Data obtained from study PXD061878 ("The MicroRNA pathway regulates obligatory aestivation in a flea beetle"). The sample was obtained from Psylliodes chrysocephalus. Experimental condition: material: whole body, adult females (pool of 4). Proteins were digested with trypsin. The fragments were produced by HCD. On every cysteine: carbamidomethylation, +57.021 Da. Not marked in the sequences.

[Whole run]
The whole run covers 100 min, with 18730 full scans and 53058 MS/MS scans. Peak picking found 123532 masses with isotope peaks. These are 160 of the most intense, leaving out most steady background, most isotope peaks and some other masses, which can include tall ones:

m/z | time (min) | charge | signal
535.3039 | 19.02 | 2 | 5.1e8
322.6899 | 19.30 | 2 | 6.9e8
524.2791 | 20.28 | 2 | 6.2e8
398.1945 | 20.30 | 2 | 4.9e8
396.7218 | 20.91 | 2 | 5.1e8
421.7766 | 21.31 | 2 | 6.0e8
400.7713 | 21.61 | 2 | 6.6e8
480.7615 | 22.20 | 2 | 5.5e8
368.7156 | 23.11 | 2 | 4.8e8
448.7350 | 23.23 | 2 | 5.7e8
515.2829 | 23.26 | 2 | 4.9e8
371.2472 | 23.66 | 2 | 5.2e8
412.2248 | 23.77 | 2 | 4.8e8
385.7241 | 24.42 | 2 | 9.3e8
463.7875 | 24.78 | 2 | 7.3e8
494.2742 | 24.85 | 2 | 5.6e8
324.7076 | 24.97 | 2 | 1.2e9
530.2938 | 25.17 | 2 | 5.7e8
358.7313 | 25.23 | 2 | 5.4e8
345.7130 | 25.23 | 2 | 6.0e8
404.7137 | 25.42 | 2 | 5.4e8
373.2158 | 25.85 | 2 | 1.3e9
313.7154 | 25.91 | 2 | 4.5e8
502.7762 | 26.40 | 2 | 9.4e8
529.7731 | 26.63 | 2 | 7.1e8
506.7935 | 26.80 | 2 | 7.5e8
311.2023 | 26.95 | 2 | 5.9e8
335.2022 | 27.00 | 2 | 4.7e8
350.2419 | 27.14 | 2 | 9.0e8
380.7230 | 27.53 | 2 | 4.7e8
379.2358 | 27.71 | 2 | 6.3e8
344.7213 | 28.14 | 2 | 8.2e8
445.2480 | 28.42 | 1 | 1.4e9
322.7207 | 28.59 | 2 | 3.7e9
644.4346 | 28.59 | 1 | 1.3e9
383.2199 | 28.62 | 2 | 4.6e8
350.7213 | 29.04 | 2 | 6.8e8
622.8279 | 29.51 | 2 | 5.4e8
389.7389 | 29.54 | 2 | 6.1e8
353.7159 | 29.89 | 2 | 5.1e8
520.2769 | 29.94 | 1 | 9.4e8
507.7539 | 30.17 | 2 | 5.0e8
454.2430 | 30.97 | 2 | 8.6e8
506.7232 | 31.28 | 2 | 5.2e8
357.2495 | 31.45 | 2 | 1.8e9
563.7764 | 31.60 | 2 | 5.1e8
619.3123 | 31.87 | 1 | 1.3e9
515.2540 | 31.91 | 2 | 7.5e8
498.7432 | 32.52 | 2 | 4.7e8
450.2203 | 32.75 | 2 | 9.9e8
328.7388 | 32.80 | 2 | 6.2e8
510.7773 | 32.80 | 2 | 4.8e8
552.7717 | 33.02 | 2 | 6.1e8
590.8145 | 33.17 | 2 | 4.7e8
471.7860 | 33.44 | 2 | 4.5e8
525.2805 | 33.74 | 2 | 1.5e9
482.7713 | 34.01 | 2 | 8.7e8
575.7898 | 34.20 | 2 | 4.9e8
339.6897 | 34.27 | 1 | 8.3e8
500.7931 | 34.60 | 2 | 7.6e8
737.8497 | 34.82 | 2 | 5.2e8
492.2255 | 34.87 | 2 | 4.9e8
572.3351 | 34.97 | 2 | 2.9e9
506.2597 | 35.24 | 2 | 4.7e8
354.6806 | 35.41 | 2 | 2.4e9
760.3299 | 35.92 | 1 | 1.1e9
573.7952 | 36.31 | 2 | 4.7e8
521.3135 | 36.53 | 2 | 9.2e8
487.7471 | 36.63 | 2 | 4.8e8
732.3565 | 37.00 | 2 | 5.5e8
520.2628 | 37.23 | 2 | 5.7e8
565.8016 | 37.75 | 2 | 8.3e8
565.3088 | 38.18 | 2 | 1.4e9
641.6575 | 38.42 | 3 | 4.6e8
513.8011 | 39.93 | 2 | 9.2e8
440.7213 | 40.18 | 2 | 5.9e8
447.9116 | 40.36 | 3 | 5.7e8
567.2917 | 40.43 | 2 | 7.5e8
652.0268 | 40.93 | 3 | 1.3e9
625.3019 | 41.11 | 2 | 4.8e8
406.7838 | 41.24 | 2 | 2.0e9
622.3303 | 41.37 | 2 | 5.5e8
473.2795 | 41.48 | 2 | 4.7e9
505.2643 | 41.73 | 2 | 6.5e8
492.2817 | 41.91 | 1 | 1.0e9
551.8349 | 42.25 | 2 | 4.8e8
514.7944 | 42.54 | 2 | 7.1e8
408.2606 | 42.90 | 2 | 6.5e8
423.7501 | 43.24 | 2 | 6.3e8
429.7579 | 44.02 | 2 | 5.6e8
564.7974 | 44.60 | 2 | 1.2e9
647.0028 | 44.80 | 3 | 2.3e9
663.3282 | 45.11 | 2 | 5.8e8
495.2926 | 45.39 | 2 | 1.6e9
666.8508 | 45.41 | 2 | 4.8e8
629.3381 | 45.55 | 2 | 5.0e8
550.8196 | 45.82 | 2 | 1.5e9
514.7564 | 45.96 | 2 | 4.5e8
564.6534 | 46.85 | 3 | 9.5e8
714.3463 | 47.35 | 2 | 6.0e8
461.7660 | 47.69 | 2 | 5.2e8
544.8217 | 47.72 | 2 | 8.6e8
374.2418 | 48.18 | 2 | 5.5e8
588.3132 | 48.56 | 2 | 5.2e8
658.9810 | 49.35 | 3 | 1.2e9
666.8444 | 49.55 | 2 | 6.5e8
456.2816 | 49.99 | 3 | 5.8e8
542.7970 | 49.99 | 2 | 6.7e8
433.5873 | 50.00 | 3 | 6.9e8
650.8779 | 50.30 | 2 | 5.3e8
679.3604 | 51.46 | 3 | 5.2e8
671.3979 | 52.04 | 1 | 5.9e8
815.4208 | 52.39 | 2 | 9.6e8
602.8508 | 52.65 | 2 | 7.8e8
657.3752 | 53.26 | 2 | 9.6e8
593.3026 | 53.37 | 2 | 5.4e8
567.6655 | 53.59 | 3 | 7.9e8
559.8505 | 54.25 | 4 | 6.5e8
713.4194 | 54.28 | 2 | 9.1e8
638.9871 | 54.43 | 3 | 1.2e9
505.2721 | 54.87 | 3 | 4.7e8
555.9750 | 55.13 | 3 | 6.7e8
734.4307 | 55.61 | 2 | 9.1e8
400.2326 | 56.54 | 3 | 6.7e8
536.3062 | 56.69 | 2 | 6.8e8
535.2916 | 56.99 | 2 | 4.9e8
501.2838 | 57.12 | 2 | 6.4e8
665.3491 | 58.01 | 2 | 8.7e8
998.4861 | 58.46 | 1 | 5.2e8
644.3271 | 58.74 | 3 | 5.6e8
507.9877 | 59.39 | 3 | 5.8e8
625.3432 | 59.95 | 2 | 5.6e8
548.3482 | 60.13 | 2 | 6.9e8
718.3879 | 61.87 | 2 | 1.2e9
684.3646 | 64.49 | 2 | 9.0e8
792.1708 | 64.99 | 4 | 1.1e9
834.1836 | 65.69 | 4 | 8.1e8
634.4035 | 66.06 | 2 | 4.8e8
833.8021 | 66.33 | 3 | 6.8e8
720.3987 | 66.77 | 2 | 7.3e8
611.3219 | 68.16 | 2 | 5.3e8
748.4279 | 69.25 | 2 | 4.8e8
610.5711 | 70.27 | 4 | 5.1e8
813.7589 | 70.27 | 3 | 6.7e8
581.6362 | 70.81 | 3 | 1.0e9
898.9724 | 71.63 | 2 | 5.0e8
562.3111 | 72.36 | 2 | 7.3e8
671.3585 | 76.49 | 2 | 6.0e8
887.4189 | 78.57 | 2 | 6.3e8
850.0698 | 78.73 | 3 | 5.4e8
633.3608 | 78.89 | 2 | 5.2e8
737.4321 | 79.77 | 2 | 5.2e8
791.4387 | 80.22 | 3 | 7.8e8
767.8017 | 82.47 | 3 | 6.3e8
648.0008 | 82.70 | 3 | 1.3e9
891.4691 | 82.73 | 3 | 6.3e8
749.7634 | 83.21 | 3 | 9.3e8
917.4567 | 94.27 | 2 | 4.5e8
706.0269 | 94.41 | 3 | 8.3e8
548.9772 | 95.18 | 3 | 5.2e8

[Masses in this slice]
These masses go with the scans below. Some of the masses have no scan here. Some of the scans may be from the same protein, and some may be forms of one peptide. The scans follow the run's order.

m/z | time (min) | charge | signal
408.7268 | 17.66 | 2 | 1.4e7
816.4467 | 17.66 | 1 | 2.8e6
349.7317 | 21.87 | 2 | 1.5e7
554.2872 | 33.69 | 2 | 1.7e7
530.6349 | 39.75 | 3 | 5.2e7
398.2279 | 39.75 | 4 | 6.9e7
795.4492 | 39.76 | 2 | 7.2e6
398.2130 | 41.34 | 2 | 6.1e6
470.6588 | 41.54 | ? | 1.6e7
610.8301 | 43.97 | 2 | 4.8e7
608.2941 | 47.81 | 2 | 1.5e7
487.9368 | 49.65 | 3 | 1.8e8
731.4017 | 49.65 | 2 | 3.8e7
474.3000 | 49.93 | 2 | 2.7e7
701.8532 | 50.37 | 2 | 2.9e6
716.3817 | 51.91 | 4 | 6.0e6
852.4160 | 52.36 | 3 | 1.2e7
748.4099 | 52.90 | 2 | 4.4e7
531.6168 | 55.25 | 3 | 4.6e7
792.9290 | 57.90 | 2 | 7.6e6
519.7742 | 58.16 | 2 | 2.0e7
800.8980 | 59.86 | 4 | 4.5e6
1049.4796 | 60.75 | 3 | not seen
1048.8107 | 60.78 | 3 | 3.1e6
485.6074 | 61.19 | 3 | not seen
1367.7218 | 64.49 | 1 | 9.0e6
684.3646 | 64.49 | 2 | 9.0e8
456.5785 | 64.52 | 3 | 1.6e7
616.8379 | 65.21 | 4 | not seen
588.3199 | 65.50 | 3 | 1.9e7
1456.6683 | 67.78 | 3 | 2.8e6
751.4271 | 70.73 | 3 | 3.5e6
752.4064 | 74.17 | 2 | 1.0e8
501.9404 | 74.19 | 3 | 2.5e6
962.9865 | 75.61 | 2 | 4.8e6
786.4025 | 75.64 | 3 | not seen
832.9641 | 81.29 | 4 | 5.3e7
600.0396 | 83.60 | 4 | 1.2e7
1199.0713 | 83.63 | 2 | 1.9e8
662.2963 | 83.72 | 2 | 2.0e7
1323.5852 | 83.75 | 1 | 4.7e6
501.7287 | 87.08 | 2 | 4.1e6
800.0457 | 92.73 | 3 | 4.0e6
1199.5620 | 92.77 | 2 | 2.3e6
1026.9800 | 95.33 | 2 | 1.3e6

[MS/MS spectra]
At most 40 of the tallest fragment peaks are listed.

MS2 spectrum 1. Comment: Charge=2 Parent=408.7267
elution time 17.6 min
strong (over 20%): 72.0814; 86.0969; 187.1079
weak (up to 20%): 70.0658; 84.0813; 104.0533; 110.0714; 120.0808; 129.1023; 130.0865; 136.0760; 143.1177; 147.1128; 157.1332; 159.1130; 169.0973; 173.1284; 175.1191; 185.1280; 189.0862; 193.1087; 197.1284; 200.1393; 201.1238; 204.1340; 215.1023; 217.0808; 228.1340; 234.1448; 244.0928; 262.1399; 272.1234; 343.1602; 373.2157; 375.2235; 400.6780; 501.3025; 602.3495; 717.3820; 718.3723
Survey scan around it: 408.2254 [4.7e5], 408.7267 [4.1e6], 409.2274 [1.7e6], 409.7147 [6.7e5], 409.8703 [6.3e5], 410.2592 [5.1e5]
Top hit: VDGAVLDK
Estimated confidence: 99%
Other possibilities: none
Fragment annotation: y1 147.11 | y2 262.14 | y3 375.22 | y6 602.35 | y7 717.38 | b2 215.10 | b3 272.12 | b4 343.16 | y1-H2O 129.10 | y1-NH3 130.09 | a2 187.11 | internal-GAV 228.13 | internal-DGA 244.09 | V immonium 72.08 | K-NH3 immonium 84.08 | L/I immonium 86.10

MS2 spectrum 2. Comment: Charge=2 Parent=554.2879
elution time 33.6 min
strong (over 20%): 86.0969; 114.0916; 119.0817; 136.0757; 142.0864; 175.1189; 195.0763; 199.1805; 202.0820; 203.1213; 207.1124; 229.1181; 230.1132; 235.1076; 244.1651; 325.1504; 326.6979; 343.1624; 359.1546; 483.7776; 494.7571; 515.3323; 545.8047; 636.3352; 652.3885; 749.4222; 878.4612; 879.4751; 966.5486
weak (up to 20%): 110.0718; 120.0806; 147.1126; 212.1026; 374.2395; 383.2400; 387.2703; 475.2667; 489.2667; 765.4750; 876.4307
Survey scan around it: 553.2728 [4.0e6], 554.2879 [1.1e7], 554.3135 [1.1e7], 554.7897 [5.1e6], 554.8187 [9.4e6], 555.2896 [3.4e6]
Top hit: TQEIFDNLK
Estimated confidence: 99%
Other possibilities: none
Fragment annotation: y1 147.11 | y3 374.24 | y4 489.27 | y5 636.34 | y6 749.42 | y7 878.46 | b2 230.11 | b3 359.15 | y8-H2O++ 494.76 | b2-H2O 212.10 | internal-DNL 343.16 | L/I immonium 86.10 | F immonium 120.08

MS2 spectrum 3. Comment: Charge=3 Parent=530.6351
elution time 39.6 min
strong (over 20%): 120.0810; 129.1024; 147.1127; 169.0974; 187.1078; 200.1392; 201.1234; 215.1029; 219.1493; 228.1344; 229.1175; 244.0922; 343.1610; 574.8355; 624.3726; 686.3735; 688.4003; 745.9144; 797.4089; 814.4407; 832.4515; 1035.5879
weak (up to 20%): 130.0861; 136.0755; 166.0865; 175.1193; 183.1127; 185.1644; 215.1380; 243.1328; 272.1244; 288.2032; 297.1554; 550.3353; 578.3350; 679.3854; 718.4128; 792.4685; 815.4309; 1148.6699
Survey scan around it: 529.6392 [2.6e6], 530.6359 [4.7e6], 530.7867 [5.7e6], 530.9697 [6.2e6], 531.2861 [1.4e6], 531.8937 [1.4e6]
Against scan 1, the neutral mass is about 773.44 Da heavier. Recurring here: that scan's b2, b3, b4 and y1. Shifted by that mass: scan 1's y2 to 1035.59 (y9 here), y3 to 1148.67 (y10 here).
Top hit: VDGAVLDKLEAGFKK
Estimated confidence: 99%
Other possibilities: none
Fragment annotation: y1 147.11 | y5 550.34 | y6 679.39 | y7 792.47 | y9 1035.59 | y10 1148.67 | y10++ 574.84 | y11++ 624.37 | y13++ 688.40 | y14++ 745.91 | b2 215.10 | b3 272.12 | b4 343.16 | y1-H2O 129.10 | y1-NH3 130.09 | a2 187.11 | internal-LD-CO 201.12 | internal-LE-CO 215.14 | internal-GAV 228.13 | internal-LD 229.12 | internal-LE 243.13 | internal-DGA 244.09 | F immonium 120.08

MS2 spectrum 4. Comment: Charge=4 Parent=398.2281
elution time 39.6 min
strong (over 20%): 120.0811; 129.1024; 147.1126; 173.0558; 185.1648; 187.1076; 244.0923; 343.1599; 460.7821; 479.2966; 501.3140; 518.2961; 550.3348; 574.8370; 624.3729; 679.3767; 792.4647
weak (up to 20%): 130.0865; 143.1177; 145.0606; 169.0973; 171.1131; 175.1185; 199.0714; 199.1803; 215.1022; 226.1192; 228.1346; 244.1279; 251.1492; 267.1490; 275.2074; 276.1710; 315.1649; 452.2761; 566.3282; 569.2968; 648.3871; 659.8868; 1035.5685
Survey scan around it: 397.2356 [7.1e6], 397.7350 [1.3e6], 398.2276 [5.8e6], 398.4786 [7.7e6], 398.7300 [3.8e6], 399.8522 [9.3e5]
Same neutral mass as scan 3, in a different charge state and at about the same time. Shared peaks include scan 3's b2, b4, y1, y5, y6, y7, y10++ and y11++.
Top hit: VDGAVLDKLEAGFKK
Estimated confidence: 99%
Other possibilities: none
Fragment annotation: y1 147.11 | y2 275.21 | y4 479.30 | y5 550.33 | y6 679.38 | y7 792.46 | y8++ 460.78 | y9++ 518.30 | y10++ 574.84 | y11++ 624.37 | y12++ 659.89 | b2 215.10 | b4 343.16 | y1-H2O 129.10 | y1-NH3 130.09 | y10-NH3++ 566.33 | a2 187.11 | a3 244.13 | a4 315.16 | internal-AV-CO 143.12 | internal-DG-CO 145.06 | internal-AV 171.11 | internal-DG 173.06 | internal-GAV 228.13 | internal-DGA 244.09 | internal-FK 276.17 | F immonium 120.08

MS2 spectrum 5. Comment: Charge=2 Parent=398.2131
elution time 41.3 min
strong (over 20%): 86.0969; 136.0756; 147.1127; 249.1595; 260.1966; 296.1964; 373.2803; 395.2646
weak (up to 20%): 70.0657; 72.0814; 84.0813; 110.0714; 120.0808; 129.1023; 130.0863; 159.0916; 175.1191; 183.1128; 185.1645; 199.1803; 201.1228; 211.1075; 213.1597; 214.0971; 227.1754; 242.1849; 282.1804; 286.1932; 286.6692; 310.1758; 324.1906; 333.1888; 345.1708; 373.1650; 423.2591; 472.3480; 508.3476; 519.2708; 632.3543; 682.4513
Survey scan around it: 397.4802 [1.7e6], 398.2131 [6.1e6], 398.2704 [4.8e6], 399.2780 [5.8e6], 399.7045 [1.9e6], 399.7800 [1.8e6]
Top hit: no reliable match

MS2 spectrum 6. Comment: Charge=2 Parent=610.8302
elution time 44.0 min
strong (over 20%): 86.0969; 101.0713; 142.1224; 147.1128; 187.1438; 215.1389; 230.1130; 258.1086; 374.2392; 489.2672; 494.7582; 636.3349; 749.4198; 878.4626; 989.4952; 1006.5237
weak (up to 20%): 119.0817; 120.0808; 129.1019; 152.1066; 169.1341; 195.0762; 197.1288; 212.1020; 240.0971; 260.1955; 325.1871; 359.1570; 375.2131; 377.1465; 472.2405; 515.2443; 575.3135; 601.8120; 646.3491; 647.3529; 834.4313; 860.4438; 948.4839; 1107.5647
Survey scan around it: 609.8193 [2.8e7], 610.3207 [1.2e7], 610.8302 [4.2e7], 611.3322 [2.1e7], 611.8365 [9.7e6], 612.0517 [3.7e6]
Against scan 2, this peptide measures about 113.08 Da heavier. Shared peaks include scan 2's y1, y3, y4, y5, y6 and y7. Moved by the same mass: scan 2's b3 to 472.24 (b4 here).
Top hit: LTQEIFDNLK
Estimated confidence: 99%
Other possibilities: none
Fragment annotation: y1 147.11 | y2 260.20 | y3 374.24 | y4 489.27 | y5 636.33 | y6 749.42 | y6++ 375.21 | y7 878.46 | y8 1006.52 | y9 1107.56 | b2 215.14 | b4 472.24 | y1-H2O 129.10 | y7-H2O 860.44 | y8-NH3 989.50 | y8-H2O++ 494.76 | b2-H2O 197.13 | b3-H2O 325.19 | a2 187.14 | internal-TQ-H2O 212.10 | internal-TQ 230.11 | internal-QE-H2O 240.10 | internal-QE 258.11 | internal-TQE 359.16 | internal-FDN 377.15 | L/I immonium 86.10 | Q immonium 101.07 | F immonium 120.08

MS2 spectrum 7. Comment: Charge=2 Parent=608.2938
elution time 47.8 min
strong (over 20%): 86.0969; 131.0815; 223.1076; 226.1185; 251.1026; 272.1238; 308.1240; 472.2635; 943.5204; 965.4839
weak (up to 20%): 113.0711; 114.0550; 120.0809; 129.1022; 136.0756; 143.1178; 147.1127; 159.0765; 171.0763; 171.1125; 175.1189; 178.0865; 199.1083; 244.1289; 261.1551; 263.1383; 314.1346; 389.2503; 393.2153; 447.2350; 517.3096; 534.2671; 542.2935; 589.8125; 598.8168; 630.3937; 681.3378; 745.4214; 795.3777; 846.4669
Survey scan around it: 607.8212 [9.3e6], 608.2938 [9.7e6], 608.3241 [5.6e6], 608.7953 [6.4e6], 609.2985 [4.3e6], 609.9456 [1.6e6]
Top hit: SYGINFSWNK
Estimated confidence: 99%
Other possibilities: none
Fragment annotation: y1 147.11 | y2 261.16 | y3 447.24 | y4 534.27 | y5 681.34 | y6 795.38 | y8 965.48 | b2 251.10 | b3 308.12 | y1-H2O 129.10 | y2-NH3 244.13 | a2 223.11 | internal-GI-CO 143.12 | internal-GI 171.11 | L/I immonium 86.10 | F immonium 120.08 | Y immonium 136.08

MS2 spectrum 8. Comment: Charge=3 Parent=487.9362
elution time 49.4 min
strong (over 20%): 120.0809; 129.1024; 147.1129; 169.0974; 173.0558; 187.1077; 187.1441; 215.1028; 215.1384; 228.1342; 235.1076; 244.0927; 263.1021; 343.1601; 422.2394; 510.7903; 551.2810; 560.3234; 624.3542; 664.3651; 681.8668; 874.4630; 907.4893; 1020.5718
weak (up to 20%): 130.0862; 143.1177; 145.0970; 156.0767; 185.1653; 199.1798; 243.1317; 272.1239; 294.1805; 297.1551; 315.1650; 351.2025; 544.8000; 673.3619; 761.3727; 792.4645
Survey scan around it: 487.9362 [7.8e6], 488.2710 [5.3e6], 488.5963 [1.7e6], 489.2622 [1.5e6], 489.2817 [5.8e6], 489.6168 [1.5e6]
Compared with scan 4, the neutral mass is about 128.10 Da lighter. The peaks in common include that scan's b2, b4 and y1. Moved by the same mass, divided by the ion's charge: scan 4's y4 to 351.20 (y3 here), y5 to 422.24 (y4 here), y6 to 551.28 (y5 here), y7 to 664.37 (y6 here), y10++ to 510.79 (y9++ here).
Top hit: VDGAVLDKLEAGFK
Estimated confidence: 99%
Other possibilities: none
Fragment annotation: y1 147.11 | y2 294.18 | y3 351.20 | y4 422.24 | y5 551.28 | y6 664.37 | y7 792.46 | y8 907.49 | y9 1020.57 | y9++ 510.79 | y10++ 560.32 | y12++ 624.35 | y13++ 681.87 | b2 215.10 | b3 272.12 | b4 343.16 | y1-H2O 129.10 | y1-NH3 130.09 | a2 187.11 | a4 315.17 | internal-DG 173.06 | internal-LE-CO 215.14 | internal-GAV 228.13 | internal-LE 243.13 | internal-DGA 244.09 | F immonium 120.08

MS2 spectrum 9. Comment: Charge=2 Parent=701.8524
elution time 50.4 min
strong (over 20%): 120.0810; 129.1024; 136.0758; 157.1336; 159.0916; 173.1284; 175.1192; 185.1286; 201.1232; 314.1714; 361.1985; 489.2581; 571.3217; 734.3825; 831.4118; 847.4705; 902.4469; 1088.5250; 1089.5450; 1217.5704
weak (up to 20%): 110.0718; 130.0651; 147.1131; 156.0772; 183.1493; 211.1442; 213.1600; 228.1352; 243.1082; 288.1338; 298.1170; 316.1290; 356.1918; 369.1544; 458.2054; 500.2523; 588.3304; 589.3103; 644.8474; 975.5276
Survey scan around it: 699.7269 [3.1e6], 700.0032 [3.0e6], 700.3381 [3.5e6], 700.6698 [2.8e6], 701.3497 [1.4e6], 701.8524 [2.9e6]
Top hit: AIEWAENVQWR via the M+1 peak
Estimated confidence: 99%
Other possibilities: none
Fragment annotation: y1 175.12 | y2 361.20 | y3 489.26 | y4 588.33 | y6 831.41 | y7 902.45 | y8 1088.53 | y9 1217.57 | b2 185.13 | b3 314.17 | b4 500.25 | a2 157.13 | internal-VQ 228.14 | internal-EW-CO 288.13 | internal-EW-H2O 298.12 | internal-EW 316.13 | W immonium 159.09

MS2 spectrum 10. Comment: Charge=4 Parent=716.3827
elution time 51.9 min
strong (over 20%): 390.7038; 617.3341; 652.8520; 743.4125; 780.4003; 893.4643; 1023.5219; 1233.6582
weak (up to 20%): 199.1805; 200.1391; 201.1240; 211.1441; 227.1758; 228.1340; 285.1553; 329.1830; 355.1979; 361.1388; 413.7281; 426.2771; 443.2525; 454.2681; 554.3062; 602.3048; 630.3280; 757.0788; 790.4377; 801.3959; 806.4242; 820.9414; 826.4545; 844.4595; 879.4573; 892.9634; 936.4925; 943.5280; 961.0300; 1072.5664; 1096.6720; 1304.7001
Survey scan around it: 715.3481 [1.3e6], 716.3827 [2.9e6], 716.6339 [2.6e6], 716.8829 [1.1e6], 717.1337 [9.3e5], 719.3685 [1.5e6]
Top hit: KMQELITVEGTTNLAPISGVPEEHIR
Estimated confidence: 90%
Other possibilities: none
Fragment annotation: y4 554.31 | y6 780.40 | y6++ 390.70 | y8 936.49 | y9 1023.52 | y11 1233.66 | y11++ 617.33 | y12 1304.70 | y12++ 652.85 | b5 630.33 | b6 743.41 | b7 844.46 | b8 943.53 | b9 1072.57 | b7-H2O 826.45 | b7-H2O++ 413.73 | b15-H2O++ 806.42 | internal-LI-CO 199.18 | internal-NL-CO 200.14 | internal-TV 201.12 | internal-PI 211.14 | internal-LI 227.18 | internal-NL 228.13 | internal-TNL 329.18 | internal-PISG 355.20 | internal-ITVE 443.25 | internal-PISGV 454.27

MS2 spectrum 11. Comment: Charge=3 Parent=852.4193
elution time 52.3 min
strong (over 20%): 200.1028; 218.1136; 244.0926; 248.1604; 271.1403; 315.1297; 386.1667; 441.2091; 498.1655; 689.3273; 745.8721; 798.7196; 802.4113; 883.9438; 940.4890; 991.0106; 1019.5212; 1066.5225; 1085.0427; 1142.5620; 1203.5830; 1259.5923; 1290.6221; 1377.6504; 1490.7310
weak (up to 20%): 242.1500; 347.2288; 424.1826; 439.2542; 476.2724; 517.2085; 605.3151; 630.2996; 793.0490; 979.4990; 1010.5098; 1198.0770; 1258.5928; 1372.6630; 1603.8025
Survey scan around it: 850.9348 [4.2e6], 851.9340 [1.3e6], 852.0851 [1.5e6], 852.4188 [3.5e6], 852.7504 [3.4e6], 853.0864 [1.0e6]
Top hit: AAQDMGTIYILSSHSSSSIEEVTK via the M+1 peak
Estimated confidence: 99%
Other possibilities: none
Fragment annotation: y2 248.16 | y3 347.23 | y4 476.27 | y5 605.32 | y9 979.50 | y10 1066.52 | y11 1203.58 | y12 1290.62 | y13 1377.65 | y13++ 689.33 | y14 1490.73 | y14++ 745.87 | y15++ 802.41 | y16++ 883.94 | y17++ 940.49 | y18++ 991.01 | y19++ 1019.52 | y20++ 1085.04 | y21++ 1142.56 | b3 271.14 | b4 386.17 | b5 517.21 | y19-H2O++ 1010.51 | y22-NH3++ 1198.08 | internal-AQ 200.10 | internal-QD 244.09 | internal-AQD 315.13

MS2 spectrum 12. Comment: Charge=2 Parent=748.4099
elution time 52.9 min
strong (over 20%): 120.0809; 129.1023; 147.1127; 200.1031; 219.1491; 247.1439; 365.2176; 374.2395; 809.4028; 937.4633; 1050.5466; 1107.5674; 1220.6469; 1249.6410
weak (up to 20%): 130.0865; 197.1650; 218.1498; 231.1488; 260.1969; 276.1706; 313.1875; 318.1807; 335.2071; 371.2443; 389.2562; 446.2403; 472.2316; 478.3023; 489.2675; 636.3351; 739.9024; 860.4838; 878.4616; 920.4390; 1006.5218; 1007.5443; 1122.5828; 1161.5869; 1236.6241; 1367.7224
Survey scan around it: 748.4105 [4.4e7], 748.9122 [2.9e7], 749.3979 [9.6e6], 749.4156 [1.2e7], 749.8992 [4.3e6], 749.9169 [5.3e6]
Against scan 6, the neutral mass is about 275.16 Da heavier. Recurring here: scan 6's y1, y2, y3, y4, y5, y7, y8 and y9.
Top hit: KFLTQEIFDNLK
Estimated confidence: 99%
Other possibilities: none
Fragment annotation: y1 147.11 | y2 260.20 | y3 374.24 | y4 489.27 | y5 636.34 | y7 878.46 | y8 1006.52 | y9 1107.57 | y10 1220.65 | y11 1367.72 | b2 276.17 | b3 389.26 | b7 860.48 | b9 1122.58 | b10 1236.62 | y1-H2O 129.10 | y1-NH3 130.09 | b3-H2O 371.24 | precursor-NH3++ 739.90 | F immonium 120.08
Looks chimeric with: FVAQLQSEDIFAK/2 at m/z 748.40, with y2 218.15 | b2 247.14 | b3 318.18 | y3 365.22 | b4 446.24 | y4 478.30 | y7 809.40 | y8 937.46 | y9 1050.55 | y11 1249.64

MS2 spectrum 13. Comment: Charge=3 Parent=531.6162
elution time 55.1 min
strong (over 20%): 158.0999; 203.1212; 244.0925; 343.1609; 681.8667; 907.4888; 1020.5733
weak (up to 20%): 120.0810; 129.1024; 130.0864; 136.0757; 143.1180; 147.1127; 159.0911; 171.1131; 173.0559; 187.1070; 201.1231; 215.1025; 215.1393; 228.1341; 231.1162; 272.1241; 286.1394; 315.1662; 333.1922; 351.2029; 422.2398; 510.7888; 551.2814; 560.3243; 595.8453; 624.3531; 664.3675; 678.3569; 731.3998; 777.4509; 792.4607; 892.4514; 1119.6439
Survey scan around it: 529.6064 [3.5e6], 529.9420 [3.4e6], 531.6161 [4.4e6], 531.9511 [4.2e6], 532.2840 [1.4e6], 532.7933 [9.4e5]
Relative to scan 8, the neutral mass is about 131.04 Da heavier. The peaks in common include scan 8's y6, y7, y8, y9, y9++, y10++, y12++ and y13++.
Top hit: MVDGAVLDKLEAGFK
Estimated confidence: 99%
Other possibilities: none
Fragment annotation: y1 147.11 | y3 351.20 | y4 422.24 | y5 551.28 | y6 664.37 | y7 792.46 | y8 907.49 | y9 1020.57 | y9++ 510.79 | y10 1119.64 | y10++ 560.32 | y11++ 595.85 | y12++ 624.35 | y13++ 681.87 | y14++ 731.40 | b2 231.12 | y1-H2O 129.10 | y1-NH3 130.09 | y3-H2O 333.19 | a2 203.12 | internal-AV-CO 143.12 | internal-AV 171.11 | internal-DG 173.06 | internal-VD-CO 187.11 | internal-VD 215.10 | internal-GAV 228.13 | internal-DGA 244.09 | internal-VDG 272.12 | internal-VDGA 343.16 | F immonium 120.08

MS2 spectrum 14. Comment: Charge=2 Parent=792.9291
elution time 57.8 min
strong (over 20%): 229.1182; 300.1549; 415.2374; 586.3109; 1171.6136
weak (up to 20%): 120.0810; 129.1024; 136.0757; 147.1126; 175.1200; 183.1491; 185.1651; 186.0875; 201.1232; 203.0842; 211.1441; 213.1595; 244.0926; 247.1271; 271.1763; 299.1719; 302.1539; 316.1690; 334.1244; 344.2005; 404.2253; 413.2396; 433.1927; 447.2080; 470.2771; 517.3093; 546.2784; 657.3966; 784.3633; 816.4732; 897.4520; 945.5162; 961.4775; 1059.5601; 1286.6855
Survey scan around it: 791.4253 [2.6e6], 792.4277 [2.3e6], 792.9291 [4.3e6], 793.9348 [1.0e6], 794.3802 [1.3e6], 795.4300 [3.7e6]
Top hit: DLAIPIGCSPTAIQK via the M+1 peak
Estimated confidence: 90%
Other possibilities: none
Fragment annotation: y1 147.11 | y6 657.40 | y9 961.48 | y11 1171.61 | y11++ 586.31 | b2 229.12 | b3 300.15 | b4 413.24 | y1-H2O 129.10 | a2 201.12 | internal-IP-CO 183.15 | internal-IP 211.14

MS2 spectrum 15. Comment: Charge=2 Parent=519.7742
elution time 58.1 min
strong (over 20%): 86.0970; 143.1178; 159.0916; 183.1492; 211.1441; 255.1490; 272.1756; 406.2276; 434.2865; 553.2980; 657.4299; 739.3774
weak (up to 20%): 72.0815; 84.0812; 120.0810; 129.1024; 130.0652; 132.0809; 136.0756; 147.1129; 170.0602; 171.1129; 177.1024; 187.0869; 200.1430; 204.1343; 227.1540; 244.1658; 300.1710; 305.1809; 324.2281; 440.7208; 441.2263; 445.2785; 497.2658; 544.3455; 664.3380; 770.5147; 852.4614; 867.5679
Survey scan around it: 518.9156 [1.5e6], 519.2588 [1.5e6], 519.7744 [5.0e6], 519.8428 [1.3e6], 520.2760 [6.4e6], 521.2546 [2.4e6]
Top hit: WIWFTTGK
Estimated confidence: 99%
Other possibilities: none
Fragment annotation: y1 147.11 | y2 204.13 | y3 305.18 | y4 406.23 | y5 553.30 | y6 739.38 | y7 852.46 | b2 300.17 | y1-H2O 129.10 | a2 272.18 | K-NH3 immonium 84.08 | L/I immonium 86.10 | F immonium 120.08 | W immonium 159.09

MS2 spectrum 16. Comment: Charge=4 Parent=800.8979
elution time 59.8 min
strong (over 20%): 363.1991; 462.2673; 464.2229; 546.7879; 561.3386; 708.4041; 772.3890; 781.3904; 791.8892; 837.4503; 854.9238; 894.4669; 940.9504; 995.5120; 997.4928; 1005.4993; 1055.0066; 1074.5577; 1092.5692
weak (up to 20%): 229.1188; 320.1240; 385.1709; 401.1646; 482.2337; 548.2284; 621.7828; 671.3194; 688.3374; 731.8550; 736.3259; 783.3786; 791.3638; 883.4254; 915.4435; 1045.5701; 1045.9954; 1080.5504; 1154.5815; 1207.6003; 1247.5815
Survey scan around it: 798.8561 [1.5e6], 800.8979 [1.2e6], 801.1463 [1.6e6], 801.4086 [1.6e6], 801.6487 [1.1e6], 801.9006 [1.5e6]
Top hit: TDKHPPKNWGDVSVFGDLDPTGEFVVSTR
Estimated confidence: 99%
Other possibilities: none
Fragment annotation: y3 363.20 | y4 462.27 | y5 561.34 | y6 708.40 | y7 837.45 | y8 894.47 | y9 995.51 | y10 1092.57 | y10++ 546.79 | y11 1207.60 | b4 482.23 | b12++ 688.34 | b13++ 731.86 | b14++ 781.39 | b15++ 854.92 | b17++ 940.95 | b18++ 997.49 | b19++ 1055.01 | y10-H2O 1074.56 | b4-H2O 464.22 | b14-H2O++ 772.39 | b19-H2O++ 1046.00 | internal-DL 229.12 | internal-FGD 320.12 | internal-PTGE 385.17 | internal-GDLD 401.16

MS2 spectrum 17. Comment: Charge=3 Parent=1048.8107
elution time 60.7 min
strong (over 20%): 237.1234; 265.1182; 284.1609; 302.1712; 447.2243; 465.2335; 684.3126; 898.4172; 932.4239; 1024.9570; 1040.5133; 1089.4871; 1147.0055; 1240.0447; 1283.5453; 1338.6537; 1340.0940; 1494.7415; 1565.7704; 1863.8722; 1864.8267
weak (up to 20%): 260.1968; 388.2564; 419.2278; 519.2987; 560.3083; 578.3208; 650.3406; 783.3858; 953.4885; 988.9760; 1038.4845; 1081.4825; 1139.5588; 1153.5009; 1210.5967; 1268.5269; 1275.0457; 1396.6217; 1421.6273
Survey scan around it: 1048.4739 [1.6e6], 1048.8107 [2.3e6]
Top hit: SLTYLSWDEGQPNNAAKDDECVMMQIK via the M+1 peak
Estimated confidence: 99%
Other possibilities: none
Fragment annotation: y2 260.20 | y3 388.26 | y4 519.30 | y5 650.34 | y8 1038.48 | y9 1153.50 | y10 1268.53 | y11 1396.62 | y16 1863.87 | y16++ 932.42 | y18++ 1024.96 | y19++ 1089.49 | y20++ 1147.01 | y21++ 1240.04 | y22++ 1283.55 | y23++ 1340.09 | y24++ 1421.63 | b3 302.17 | b4 465.23 | b5 578.32 | y22-NH3++ 1275.05 | b3-H2O 284.16 | b4-H2O 447.22 | b5-H2O 560.31 | internal-TY-CO 237.12 | internal-TY 265.12

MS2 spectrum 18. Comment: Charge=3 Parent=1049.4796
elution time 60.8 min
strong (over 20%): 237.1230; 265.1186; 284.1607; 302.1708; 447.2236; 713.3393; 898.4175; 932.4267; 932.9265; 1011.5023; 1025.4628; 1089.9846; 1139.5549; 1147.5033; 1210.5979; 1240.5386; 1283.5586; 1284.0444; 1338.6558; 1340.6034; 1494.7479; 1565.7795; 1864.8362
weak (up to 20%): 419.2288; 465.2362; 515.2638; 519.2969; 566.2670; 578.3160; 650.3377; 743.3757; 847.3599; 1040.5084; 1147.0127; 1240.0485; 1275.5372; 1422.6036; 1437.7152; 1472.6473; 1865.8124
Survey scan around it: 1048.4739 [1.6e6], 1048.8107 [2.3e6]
Top hit: SLTYLSWDEGQPN[Deamidated]NAAKDDECVMMQIK via the M+2 peak
Estimated confidence: 45%
Other possibilities: SLTYLSWDEGQPNN[Deamidated]AAKDDECVMMQIK via the M+2 peak [40%]; none of these [15%]
Fragment annotation, assuming the first: y4 519.30 | y5 650.34 | y16 1864.84 | y16++ 932.93 | y18++ 1025.46 | y19++ 1089.98 | y20++ 1147.50 | y21++ 1240.54 | y22++ 1284.04 | y23++ 1340.60 | y25++ 1472.65 | b3 302.17 | b4 465.24 | b5 578.32 | y22-NH3++ 1275.54 | b3-H2O 284.16 | b4-H2O 447.22 | internal-TY-CO 237.12 | internal-TY 265.12

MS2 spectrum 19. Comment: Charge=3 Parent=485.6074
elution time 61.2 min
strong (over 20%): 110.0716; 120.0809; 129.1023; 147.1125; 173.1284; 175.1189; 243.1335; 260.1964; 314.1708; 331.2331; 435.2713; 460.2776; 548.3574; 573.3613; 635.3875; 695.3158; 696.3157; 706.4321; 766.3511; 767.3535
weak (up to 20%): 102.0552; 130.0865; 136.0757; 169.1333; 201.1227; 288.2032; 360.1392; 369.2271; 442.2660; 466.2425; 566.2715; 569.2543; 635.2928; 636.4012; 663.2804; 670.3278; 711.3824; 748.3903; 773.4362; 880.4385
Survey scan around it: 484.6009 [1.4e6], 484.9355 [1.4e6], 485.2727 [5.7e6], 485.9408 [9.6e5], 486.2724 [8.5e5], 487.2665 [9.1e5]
Top hit: FKTEELASLFLR via the M+1 peak
Estimated confidence: 99%
Other possibilities: none
Fragment annotation: y1 175.12 | y2 288.20 | y3 435.27 | y4 548.36 | y5 635.39 | y6 706.43 | b6 748.39 | internal-ELA 314.17 | internal-TEE 360.14 | E immonium 102.06 | F immonium 120.08

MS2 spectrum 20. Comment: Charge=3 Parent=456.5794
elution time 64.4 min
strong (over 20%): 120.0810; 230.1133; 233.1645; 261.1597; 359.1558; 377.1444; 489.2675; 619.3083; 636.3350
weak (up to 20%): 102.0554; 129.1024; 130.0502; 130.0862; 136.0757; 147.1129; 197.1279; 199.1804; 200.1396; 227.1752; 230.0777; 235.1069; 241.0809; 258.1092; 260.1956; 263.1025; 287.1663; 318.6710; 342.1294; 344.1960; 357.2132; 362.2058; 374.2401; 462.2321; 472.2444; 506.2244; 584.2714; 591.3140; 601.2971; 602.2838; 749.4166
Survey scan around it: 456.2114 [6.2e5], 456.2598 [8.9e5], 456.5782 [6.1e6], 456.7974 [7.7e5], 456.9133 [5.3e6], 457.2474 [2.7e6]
Compared with scan 12, the neutral mass is about 128.09 Da lighter. Recurring here: that scan's y1, y2, y3, y4 and y5. Shifted by that mass: that scan's b3 to 261.16 (b2 here).
Top hit: FLTQEIFDNLK
Estimated confidence: 99%
Other possibilities: none
Fragment annotation: y1 147.11 | y2 260.20 | y3 374.24 | y4 489.27 | y5 636.34 | y5++ 318.67 | y6 749.42 | b2 261.16 | b3 362.21 | b5 619.31 | y1-H2O 129.10 | y1-NH3 130.09 | y3-NH3 357.21 | y4-NH3 472.24 | b3-H2O 344.20 | b5-H2O 601.30 | b5-NH3 602.28 | a2 233.16 | a5 591.31 | internal-DN 230.08 | internal-TQ 230.11 | internal-FD-CO 235.11 | internal-QE 258.11 | internal-FD 263.10 | internal-TQE 359.16 | internal-FDN 377.14 | E immonium 102.06 | F immonium 120.08

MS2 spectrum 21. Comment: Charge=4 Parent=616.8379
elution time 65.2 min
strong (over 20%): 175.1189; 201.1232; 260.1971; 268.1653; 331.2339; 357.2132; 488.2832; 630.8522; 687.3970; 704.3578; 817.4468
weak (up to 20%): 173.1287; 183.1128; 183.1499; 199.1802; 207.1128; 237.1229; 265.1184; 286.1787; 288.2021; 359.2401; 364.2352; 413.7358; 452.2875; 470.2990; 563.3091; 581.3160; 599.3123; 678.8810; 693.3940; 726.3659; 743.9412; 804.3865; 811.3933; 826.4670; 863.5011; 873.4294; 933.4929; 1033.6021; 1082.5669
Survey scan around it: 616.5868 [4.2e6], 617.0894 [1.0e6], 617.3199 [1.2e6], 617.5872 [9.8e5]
Top hit: IIHTDIKPENVLLCISEEAIR via the M+1 peak
Estimated confidence: 99%
Other possibilities: none
Fragment annotation: y1 175.12 | y2 288.20 | y3 359.24 | y4 488.28 | y6 704.36 | y7 817.45 | b3 364.24 | b6 693.39 | b10++ 581.32 | b11++ 630.85 | b12++ 687.40 | b13++ 743.94 | y5-H2O 599.31 | b12-NH3++ 678.88 | a2 199.18 | internal-IS-CO 173.13 | internal-IS-H2O 183.11 | internal-IS 201.12 | internal-DIK 357.21

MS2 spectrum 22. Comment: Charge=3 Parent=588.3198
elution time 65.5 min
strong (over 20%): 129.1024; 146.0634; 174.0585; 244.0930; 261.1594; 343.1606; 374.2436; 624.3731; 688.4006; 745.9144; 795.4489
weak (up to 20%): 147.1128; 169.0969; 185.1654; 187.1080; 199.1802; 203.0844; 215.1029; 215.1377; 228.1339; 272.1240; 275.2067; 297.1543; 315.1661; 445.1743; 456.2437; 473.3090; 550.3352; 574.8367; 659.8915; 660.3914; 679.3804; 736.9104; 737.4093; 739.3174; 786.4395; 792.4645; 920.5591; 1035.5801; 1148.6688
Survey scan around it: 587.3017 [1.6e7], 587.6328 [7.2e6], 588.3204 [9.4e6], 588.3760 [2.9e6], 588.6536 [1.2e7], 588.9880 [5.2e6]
Compared with scan 3, the neutral mass is about 173.05 Da heavier. Recurring here: that scan's y6, y7, y9, y10, y10++, y11++, y13++ and y14++. Shifted by that mass: that scan's b3 to 445.17 (b4 here).
Top hit: [Acetyl]-MVDGAVLDKLEAGFKK
Estimated confidence: 99%
Other possibilities: none
Fragment annotation: y1 147.11 | y2 275.21 | y5 550.34 | y6 679.38 | y7 792.46 | y8 920.56 | y9 1035.58 | y10 1148.67 | y10++ 574.84 | y11++ 624.37 | y12++ 659.89 | y13++ 688.40 | y14++ 745.91 | y15++ 795.45 | b1 174.06 | b4 445.17 | y1-H2O 129.10 | y14-H2O++ 736.91 | y14-NH3++ 737.41 | y15-H2O++ 786.44 | a1 146.06 | internal-VD-CO 187.11 | internal-VD 215.10 | internal-GAV 228.13 | internal-DGA 244.09 | internal-VDG 272.12 | internal-VDGA 343.16 | y12++ isotope 660.39

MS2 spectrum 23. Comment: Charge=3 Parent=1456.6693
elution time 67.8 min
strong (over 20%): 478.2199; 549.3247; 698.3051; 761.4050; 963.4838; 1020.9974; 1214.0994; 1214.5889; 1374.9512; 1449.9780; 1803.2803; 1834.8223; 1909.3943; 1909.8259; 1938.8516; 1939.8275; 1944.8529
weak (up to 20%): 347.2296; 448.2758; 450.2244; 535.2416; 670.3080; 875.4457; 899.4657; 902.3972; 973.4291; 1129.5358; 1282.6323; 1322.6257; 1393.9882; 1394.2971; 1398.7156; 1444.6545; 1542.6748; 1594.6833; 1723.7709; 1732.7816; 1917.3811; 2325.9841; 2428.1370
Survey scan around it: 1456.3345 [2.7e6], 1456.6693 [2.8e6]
Top hit: unassigned

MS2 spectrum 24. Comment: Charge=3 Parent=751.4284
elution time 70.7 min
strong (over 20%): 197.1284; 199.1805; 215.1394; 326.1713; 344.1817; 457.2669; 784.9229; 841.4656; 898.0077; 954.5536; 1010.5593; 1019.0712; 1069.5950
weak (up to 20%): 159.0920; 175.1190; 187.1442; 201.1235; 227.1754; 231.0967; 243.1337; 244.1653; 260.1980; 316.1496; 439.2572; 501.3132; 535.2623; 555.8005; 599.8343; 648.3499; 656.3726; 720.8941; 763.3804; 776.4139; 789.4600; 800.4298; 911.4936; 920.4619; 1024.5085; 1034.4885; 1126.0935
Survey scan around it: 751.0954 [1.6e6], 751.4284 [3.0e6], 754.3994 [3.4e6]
Top hit: ITELLLQELEIRPSDVNLR via the M+1 peak
Estimated confidence: 99%
Other possibilities: none
Fragment annotation: y1 175.12 | y4 501.31 | y7 800.43 | y10++ 599.83 | y11++ 656.37 | y12++ 720.89 | y13++ 784.92 | y14++ 841.47 | y15++ 898.01 | y16++ 954.55 | y17++ 1019.07 | b2 215.14 | b3 344.18 | b4 457.27 | y13-NH3++ 776.41 | y17-NH3++ 1010.56 | b2-H2O 197.13 | b3-H2O 326.17 | b4-H2O 439.26 | a2 187.14 | internal-LL-CO 199.18 | internal-LL 227.18 | internal-TE 231.10 | internal-EL 243.13

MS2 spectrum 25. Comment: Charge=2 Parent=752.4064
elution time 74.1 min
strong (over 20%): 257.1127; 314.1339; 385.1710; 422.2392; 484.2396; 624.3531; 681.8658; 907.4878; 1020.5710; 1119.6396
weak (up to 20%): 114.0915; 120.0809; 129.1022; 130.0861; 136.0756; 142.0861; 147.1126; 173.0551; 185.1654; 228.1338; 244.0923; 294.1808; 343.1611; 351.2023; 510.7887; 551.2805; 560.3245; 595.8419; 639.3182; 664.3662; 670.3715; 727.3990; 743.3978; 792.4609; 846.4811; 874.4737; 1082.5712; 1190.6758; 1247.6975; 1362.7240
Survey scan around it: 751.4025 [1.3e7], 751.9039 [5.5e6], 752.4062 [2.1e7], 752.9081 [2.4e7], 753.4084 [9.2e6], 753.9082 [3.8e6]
Against scan 8, this peptide measures about 42.01 Da heavier. Recurring here: that scan's y6, y7, y8, y9, y9++, y10++, y12++ and y13++. Moved by the same mass: that scan's b2 to 257.11, b3 to 314.13, b4 to 385.17.
Top hit: [Acetyl]-VDGAVLDKLEAGFK
Estimated confidence: 99%
Other possibilities: none
Fragment annotation: y1 147.11 | y2 294.18 | y3 351.20 | y4 422.24 | y5 551.28 | y6 664.37 | y7 792.46 | y8 907.49 | y9 1020.57 | y9++ 510.79 | y10 1119.64 | y10++ 560.32 | y11 1190.68 | y11++ 595.84 | y12 1247.70 | y12++ 624.35 | y13 1362.72 | y13++ 681.87 | b1 142.09 | b2 257.11 | b3 314.13 | b4 385.17 | b5 484.24 | b10 1082.57 | y1-H2O 129.10 | y1-NH3 130.09 | a1 114.09 | precursor-H2O++ 743.40 | internal-DG 173.06 | internal-GAV 228.13 | internal-DGA 244.09 | internal-DGAV 343.16 | F immonium 120.08

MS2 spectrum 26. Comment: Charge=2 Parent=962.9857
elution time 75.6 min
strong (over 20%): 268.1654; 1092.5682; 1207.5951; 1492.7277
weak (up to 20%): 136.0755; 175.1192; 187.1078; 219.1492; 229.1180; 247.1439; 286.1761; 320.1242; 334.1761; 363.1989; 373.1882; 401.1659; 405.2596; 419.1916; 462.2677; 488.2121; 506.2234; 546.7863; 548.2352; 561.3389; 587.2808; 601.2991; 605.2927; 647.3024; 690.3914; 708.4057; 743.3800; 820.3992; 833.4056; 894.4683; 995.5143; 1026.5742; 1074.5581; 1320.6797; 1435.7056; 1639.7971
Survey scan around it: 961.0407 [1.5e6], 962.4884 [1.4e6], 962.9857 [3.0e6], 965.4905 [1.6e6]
Compared with scan 16, the neutral mass is about 1275.61 Da lighter. Shared peaks include that scan's y4, y5, y6, y8, y9, y10, y10++ and y11.
Top hit: VSVFGDLDPTGEFVVSTR
Estimated confidence: 99%
Other possibilities: none
Fragment annotation: y1 175.12 | y3 363.20 | y4 462.27 | y5 561.34 | y6 708.41 | y8 894.47 | y9 995.51 | y10 1092.57 | y10++ 546.79 | y11 1207.60 | y12 1320.68 | y13 1435.71 | y14 1492.73 | y15 1639.80 | y15++ 820.40 | b2 187.11 | b3 286.18 | b6 605.29 | b8 833.41 | y6-H2O 690.39 | y10-H2O 1074.56 | b3-H2O 268.17 | b6-H2O 587.28 | internal-VF-CO 219.15 | internal-DL 229.12 | internal-VF 247.14 | internal-FGD 320.12 | internal-SVF 334.18 | internal-GDLD 401.17 | internal-VFGD 419.19

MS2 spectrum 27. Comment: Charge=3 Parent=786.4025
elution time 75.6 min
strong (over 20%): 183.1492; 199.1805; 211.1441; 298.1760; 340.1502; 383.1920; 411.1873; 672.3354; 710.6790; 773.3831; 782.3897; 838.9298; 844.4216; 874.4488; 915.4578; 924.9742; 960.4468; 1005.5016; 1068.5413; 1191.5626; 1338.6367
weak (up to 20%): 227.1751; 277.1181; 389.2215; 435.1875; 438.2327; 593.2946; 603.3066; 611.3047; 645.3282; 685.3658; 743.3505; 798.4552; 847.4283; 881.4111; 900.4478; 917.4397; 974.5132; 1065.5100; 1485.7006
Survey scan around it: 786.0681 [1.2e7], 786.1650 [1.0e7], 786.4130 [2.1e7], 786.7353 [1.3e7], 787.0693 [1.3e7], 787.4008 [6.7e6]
Top hit: LLPISAFEFFGEGTGHEYTLK via the M+1 peak
Estimated confidence: 90%
Other possibilities: none
Fragment annotation: y7 847.43 | y9 1005.50 | y11 1191.56 | y12 1338.64 | y13 1485.70 | y13++ 743.35 | y15++ 881.41 | y17++ 960.45 | y19++ 1065.51 | y19+++ 710.68 | b2 227.18 | y6-NH3 773.38 | a2 199.18 | internal-PIS 298.18 | internal-SAFE 435.19 | internal-PISAFE 645.33

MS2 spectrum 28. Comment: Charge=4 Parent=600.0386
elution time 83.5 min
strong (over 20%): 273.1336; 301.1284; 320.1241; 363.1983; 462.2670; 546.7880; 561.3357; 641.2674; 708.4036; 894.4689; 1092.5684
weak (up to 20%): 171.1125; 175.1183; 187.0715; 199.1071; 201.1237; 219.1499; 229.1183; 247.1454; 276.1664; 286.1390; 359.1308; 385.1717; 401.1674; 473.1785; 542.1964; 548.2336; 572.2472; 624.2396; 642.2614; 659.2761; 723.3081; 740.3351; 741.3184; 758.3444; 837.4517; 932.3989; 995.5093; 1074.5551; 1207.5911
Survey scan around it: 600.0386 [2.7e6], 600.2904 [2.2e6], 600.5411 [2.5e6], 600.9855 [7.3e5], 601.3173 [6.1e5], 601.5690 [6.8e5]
Relative to scan 26, the neutral mass is about 472.17 Da heavier. Shared peaks include scan 26's y4, y5, y6, y8, y9, y10, y10++ and y11. Moved by the same mass: scan 26's b2 to 659.28 (b6 here), b3 to 758.34 (b7 here).
Top hit: NWGDVSVFGDLDPTGEFVVSTR
Estimated confidence: 99%
Other possibilities: none
Fragment annotation: y1 175.12 | y2 276.17 | y3 363.20 | y4 462.27 | y5 561.34 | y6 708.40 | y7 837.45 | y8 894.47 | y9 995.51 | y10 1092.57 | y10++ 546.79 | y11 1207.59 | b2 301.13 | b4 473.18 | b5 572.25 | b6 659.28 | b7 758.34 | y10-H2O 1074.56 | b6-H2O 641.27 | b7-H2O 740.34 | b7-NH3 741.32 | a2 273.13 | internal-PT-CO 171.11 | internal-GE 187.07 | internal-PT 199.11 | internal-DL-CO 201.12 | internal-VF-CO 219.15 | internal-DL 229.12 | internal-VF 247.15 | internal-GDL 286.14 | internal-FGD 320.12 | internal-PTGE 385.17 | internal-GDLD 401.17

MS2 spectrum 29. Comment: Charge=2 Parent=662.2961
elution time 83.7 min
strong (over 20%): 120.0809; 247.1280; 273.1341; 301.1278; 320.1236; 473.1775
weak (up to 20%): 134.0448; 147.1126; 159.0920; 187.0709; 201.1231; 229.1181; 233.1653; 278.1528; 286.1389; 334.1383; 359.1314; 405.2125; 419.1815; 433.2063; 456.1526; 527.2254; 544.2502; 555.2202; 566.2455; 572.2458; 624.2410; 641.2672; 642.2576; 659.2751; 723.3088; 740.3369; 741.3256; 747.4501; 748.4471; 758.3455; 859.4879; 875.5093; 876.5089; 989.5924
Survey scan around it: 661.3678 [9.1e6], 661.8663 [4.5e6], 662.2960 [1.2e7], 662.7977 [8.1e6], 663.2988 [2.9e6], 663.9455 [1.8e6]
Against scan 28, the neutral mass is about 1073.55 Da lighter. Recurring here: that scan's b2, b4, b5, b6 and b7. Moved by the same mass: scan 28's y11 to 134.04 (y1 here).
Top hit: NWGDVSVFGDLD
Estimated confidence: 99%
Other possibilities: none
Fragment annotation: y1 134.04 | y2 247.13 | y4 419.18 | y5 566.25 | b2 301.13 | b4 473.18 | b5 572.25 | b6 659.28 | b7 758.35 | y2-H2O 229.12 | b4-NH3 456.15 | b5-NH3 555.22 | b6-H2O 641.27 | b6-NH3 642.26 | b7-H2O 740.34 | b7-NH3 741.33 | a2 273.13 | a5 544.25 | internal-GDL 286.14 | internal-FGD 320.12 | internal-FGDL 433.21 | F immonium 120.08 | W immonium 159.09

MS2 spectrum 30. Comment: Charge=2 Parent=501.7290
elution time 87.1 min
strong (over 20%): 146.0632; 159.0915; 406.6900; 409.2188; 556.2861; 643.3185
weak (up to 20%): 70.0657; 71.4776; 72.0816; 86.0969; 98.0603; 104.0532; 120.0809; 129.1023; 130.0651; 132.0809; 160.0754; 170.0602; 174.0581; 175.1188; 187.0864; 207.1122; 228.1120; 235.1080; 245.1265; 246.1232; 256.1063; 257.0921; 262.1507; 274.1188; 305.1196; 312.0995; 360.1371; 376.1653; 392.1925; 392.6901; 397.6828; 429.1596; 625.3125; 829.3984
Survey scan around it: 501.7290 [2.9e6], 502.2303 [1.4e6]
Top hit: [Acetyl]-MWSFFSR
Estimated confidence: 99%
Other possibilities: none
Fragment annotation: y1 175.12 | y2 262.15 | y3 409.22 | y4 556.29 | y5 643.32 | y6 829.40 | b1 174.06 | b2 360.14 | y2-NH3 245.13 | y3-NH3 392.19 | y5-H2O 625.31 | y6-NH3++ 406.69 | b3-H2O 429.16 | a1 146.06 | internal-SF-CO 207.11 | internal-SF 235.11 | internal-WS-CO 246.12 | internal-WS-H2O 256.11 | internal-WS 274.12 | M immonium 104.05 | F immonium 120.08 | W immonium 159.09

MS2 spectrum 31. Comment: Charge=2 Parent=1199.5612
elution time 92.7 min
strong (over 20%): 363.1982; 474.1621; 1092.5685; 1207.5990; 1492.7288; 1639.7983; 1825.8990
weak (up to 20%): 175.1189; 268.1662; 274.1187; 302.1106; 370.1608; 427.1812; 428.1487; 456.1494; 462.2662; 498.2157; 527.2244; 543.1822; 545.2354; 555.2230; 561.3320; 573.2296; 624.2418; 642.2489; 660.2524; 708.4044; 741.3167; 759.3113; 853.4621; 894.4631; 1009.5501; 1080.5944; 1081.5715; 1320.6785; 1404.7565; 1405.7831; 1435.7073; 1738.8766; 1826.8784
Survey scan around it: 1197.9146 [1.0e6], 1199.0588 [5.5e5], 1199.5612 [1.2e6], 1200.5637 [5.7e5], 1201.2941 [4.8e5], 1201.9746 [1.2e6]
Compared with scan 28, the neutral mass is about 0.98 Da heavier. Shared peaks include that scan's y1, y3, y4, y5, y6, y8, y10 and y11. Moved by the same mass: scan 28's b2 to 302.11, b4 to 474.16, b5 to 573.23.
Top hit: N[Deamidated]WGDVSVFGDLDPTGEFVVSTR
Estimated confidence: 98%
Other possibilities: none
Fragment annotation: y1 175.12 | y3 363.20 | y4 462.27 | y5 561.33 | y6 708.40 | y8 894.46 | y10 1092.57 | y11 1207.60 | y12 1320.68 | y13 1435.71 | y14 1492.73 | y15 1639.80 | y16 1738.88 | y17 1825.90 | b2 302.11 | b4 474.16 | b5 573.23 | b4-H2O 456.15 | b5-H2O 555.22 | b6-H2O 642.25 | b7-H2O 741.32 | a2 274.12 | a5 545.24

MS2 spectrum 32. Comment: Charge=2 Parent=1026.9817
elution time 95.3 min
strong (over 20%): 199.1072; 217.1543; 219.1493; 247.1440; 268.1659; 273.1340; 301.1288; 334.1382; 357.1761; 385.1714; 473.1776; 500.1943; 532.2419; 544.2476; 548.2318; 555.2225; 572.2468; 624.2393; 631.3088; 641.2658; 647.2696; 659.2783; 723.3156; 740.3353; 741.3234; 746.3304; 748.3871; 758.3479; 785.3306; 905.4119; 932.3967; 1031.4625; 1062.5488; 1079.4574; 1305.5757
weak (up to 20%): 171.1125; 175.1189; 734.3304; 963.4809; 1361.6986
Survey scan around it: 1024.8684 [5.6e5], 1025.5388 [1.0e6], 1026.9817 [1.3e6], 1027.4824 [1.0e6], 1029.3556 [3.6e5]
Relative to scan 28, the neutral mass is about 344.18 Da lighter. Shared peaks include scan 28's b2, b4, b5, b6 and b7. Shifted by that mass: scan 28's y5 to 217.15 (y2 here), y10 to 748.39 (y7 here).
Top hit: NWGDVSVFGDLDPTGEFVV
Estimated confidence: 90%
Other possibilities: none
Fragment annotation: y2 217.15 | y7 748.39 | b2 301.13 | b4 473.18 | b5 572.25 | b6 659.28 | b7 758.35 | b8 905.41 | b12 1305.58 | b5-NH3 555.22 | b6-H2O 641.27 | b7-H2O 740.34 | b7-NH3 741.32 | a2 273.13 | a5 544.25 | internal-GEF 334.14 | internal-PTGE 385.17 | internal-PTGEF 532.24 | internal-PTGEFV 631.31

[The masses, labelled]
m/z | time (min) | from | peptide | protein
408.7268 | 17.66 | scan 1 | VDGAVLDK | arginine kinase (A0A9P0CNS8)
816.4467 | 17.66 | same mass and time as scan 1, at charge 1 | VDGAVLDK | arginine kinase (A0A9P0CNS8)
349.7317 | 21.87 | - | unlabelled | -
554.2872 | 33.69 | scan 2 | TQEIFDNLK | arginine kinase (A0A9P0CNS8)
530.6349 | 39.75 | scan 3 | VDGAVLDKLEAGFKK | arginine kinase (A0A9P0CNS8)
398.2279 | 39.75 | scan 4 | VDGAVLDKLEAGFKK | arginine kinase (A0A9P0CNS8)
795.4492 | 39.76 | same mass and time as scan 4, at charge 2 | VDGAVLDKLEAGFKK | arginine kinase (A0A9P0CNS8)
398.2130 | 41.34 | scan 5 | unlabelled | -
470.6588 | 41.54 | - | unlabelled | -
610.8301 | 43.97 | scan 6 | LTQEIFDNLK | arginine kinase (A0A9P0CNS8)
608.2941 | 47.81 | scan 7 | SYGINFSWNK | NADH dehydrogenase [ubiquinone] iron-sulfur protein 4, mitochondrial (A0A9P0D3W8)
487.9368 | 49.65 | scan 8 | VDGAVLDKLEAGFK | arginine kinase (A0A9P0CNS8)
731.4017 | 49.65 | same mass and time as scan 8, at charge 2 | VDGAVLDKLEAGFK | arginine kinase (A0A9P0CNS8)
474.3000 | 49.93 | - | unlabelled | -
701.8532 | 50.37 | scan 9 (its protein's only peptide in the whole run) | AIEWAENVQWR via the M+1 peak | E3 SUMO-protein ligase RanBP2 (A0A9P0CIV8) (rests on one peptide)
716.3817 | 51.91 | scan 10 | KMQELITVEGTTNLAPISGVPEEHIR | NADH dehydrogenase [ubiquinone] iron-sulfur protein 4, mitochondrial (A0A9P0D3W8)
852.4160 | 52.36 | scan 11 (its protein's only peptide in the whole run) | AAQDMGTIYILSSHSSSSIEEVTK via the M+1 peak | (S)-2-hydroxy-acid oxidase (A0A9P0GAG7) (rests on one peptide)
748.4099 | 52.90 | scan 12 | KFLTQEIFDNLK | arginine kinase (A0A9P0CNS8)
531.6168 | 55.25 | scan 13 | MVDGAVLDKLEAGFK | arginine kinase (A0A9P0CNS8)
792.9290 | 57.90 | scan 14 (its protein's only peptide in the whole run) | DLAIPIGCSPTAIQK via the M+1 peak | (S)-2-hydroxy-acid oxidase (A0A9P0GAG7) (rests on one peptide)
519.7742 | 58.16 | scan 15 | WIWFTTGK | C-type lectin domain-containing protein (A0A9P0D610)
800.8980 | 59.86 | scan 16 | TDKHPPKNWGDVSVFGDLDPTGEFVVSTR | arginine kinase (A0A9P0CNS8)
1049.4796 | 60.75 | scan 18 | SLTYLSWDEGQPN[Deamidated]NAAKDDECVMMQIK via the M+2 peak (uncertain) | C-type lectin domain-containing protein (A0A9P0D610)
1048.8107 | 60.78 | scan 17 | SLTYLSWDEGQPNNAAKDDECVMMQIK via the M+1 peak | C-type lectin domain-containing protein (A0A9P0D610)
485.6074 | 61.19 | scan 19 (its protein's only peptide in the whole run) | FKTEELASLFLR via the M+1 peak | E3 SUMO-protein ligase RanBP2 (A0A9P0CIV8) (rests on one peptide)
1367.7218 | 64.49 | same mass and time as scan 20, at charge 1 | FLTQEIFDNLK | arginine kinase (A0A9P0CNS8)
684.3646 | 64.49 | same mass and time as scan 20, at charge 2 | FLTQEIFDNLK | arginine kinase (A0A9P0CNS8)
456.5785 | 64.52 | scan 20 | FLTQEIFDNLK | arginine kinase (A0A9P0CNS8)
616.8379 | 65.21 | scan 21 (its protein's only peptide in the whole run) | IIHTDIKPENVLLCISEEAIR via the M+1 peak | non-specific serine/threonine protein kinase (A0A9P0CVM5) (rests on one peptide)
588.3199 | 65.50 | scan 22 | [Acetyl]-MVDGAVLDKLEAGFKK | arginine kinase (A0A9P0CNS8)
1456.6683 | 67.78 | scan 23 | unlabelled | -
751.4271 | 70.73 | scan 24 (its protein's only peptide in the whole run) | ITELLLQELEIRPSDVNLR via the M+1 peak | E3 SUMO-protein ligase RanBP2 (A0A9P0CIV8) (rests on one peptide)
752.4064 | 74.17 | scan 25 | [Acetyl]-VDGAVLDKLEAGFK | arginine kinase (A0A9P0CNS8)
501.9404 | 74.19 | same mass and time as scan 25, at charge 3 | [Acetyl]-VDGAVLDKLEAGFK | arginine kinase (A0A9P0CNS8)
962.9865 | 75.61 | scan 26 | VSVFGDLDPTGEFVVSTR | arginine kinase (A0A9P0CNS8)
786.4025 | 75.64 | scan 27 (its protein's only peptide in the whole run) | LLPISAFEFFGEGTGHEYTLK via the M+1 peak | (S)-2-hydroxy-acid oxidase (A0A9P0GAG7) (rests on one peptide)
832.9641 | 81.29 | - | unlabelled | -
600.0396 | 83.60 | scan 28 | NWGDVSVFGDLDPTGEFVVSTR | arginine kinase (A0A9P0CNS8)
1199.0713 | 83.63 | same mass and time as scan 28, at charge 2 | NWGDVSVFGDLDPTGEFVVSTR | arginine kinase (A0A9P0CNS8)
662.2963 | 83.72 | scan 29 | NWGDVSVFGDLD | arginine kinase (A0A9P0CNS8)
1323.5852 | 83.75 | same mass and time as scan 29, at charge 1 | NWGDVSVFGDLD | arginine kinase (A0A9P0CNS8)
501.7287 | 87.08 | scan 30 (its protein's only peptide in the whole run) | [Acetyl]-MWSFFSR | N-terminal kinase-like protein (A0A9P0D5I9) (rests on one peptide)
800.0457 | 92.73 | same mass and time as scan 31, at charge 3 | N[Deamidated]WGDVSVFGDLDPTGEFVVSTR | arginine kinase (A0A9P0CNS8)
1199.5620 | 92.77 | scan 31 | N[Deamidated]WGDVSVFGDLDPTGEFVVSTR | arginine kinase (A0A9P0CNS8)
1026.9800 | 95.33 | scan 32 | NWGDVSVFGDLDPTGEFVV | arginine kinase (A0A9P0CNS8)

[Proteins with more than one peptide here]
- Scans 1, 2, 3, 4, 6, 8, 12, 13, 16, 20, 22, 25, 26, 28, 29, 31 and 32: 14 peptides of arginine kinase (PSYICH_LOCUS4145, A0A9P0CNS8). These scans cover residues 1-16, 28-39 and 96-124 of its 356 residues.
- Scans 7 and 10: 2 peptides of NADH dehydrogenase [ubiquinone] iron-sulfur protein 4, mitochondrial (PSYICH_LOCUS11124, A0A9P0D3W8). These scans cover residues 54-79 and 166-175 of its 182 residues.
- Scans 9, 19 and 24: 3 peptides of E3 SUMO-protein ligase RanBP2 (PSYICH_LOCUS1218, A0A9P0CIV8). These scans cover residues 153-171, 1553-1564 and 2683-2693 of its 2736 residues.
- Scans 11, 14 and 27: 3 peptides of (S)-2-hydroxy-acid oxidase (PSYICH_LOCUS8365, A0A9P0GAG7). These scans cover residues 19-39, 71-85 and 98-121 of its 359 residues.
- Scans 15, 17 and 18: 2 peptides of C-type lectin domain-containing protein (PSYICH_LOCUS13398, A0A9P0D610). These scans cover residues 126-160 of its 208 residues.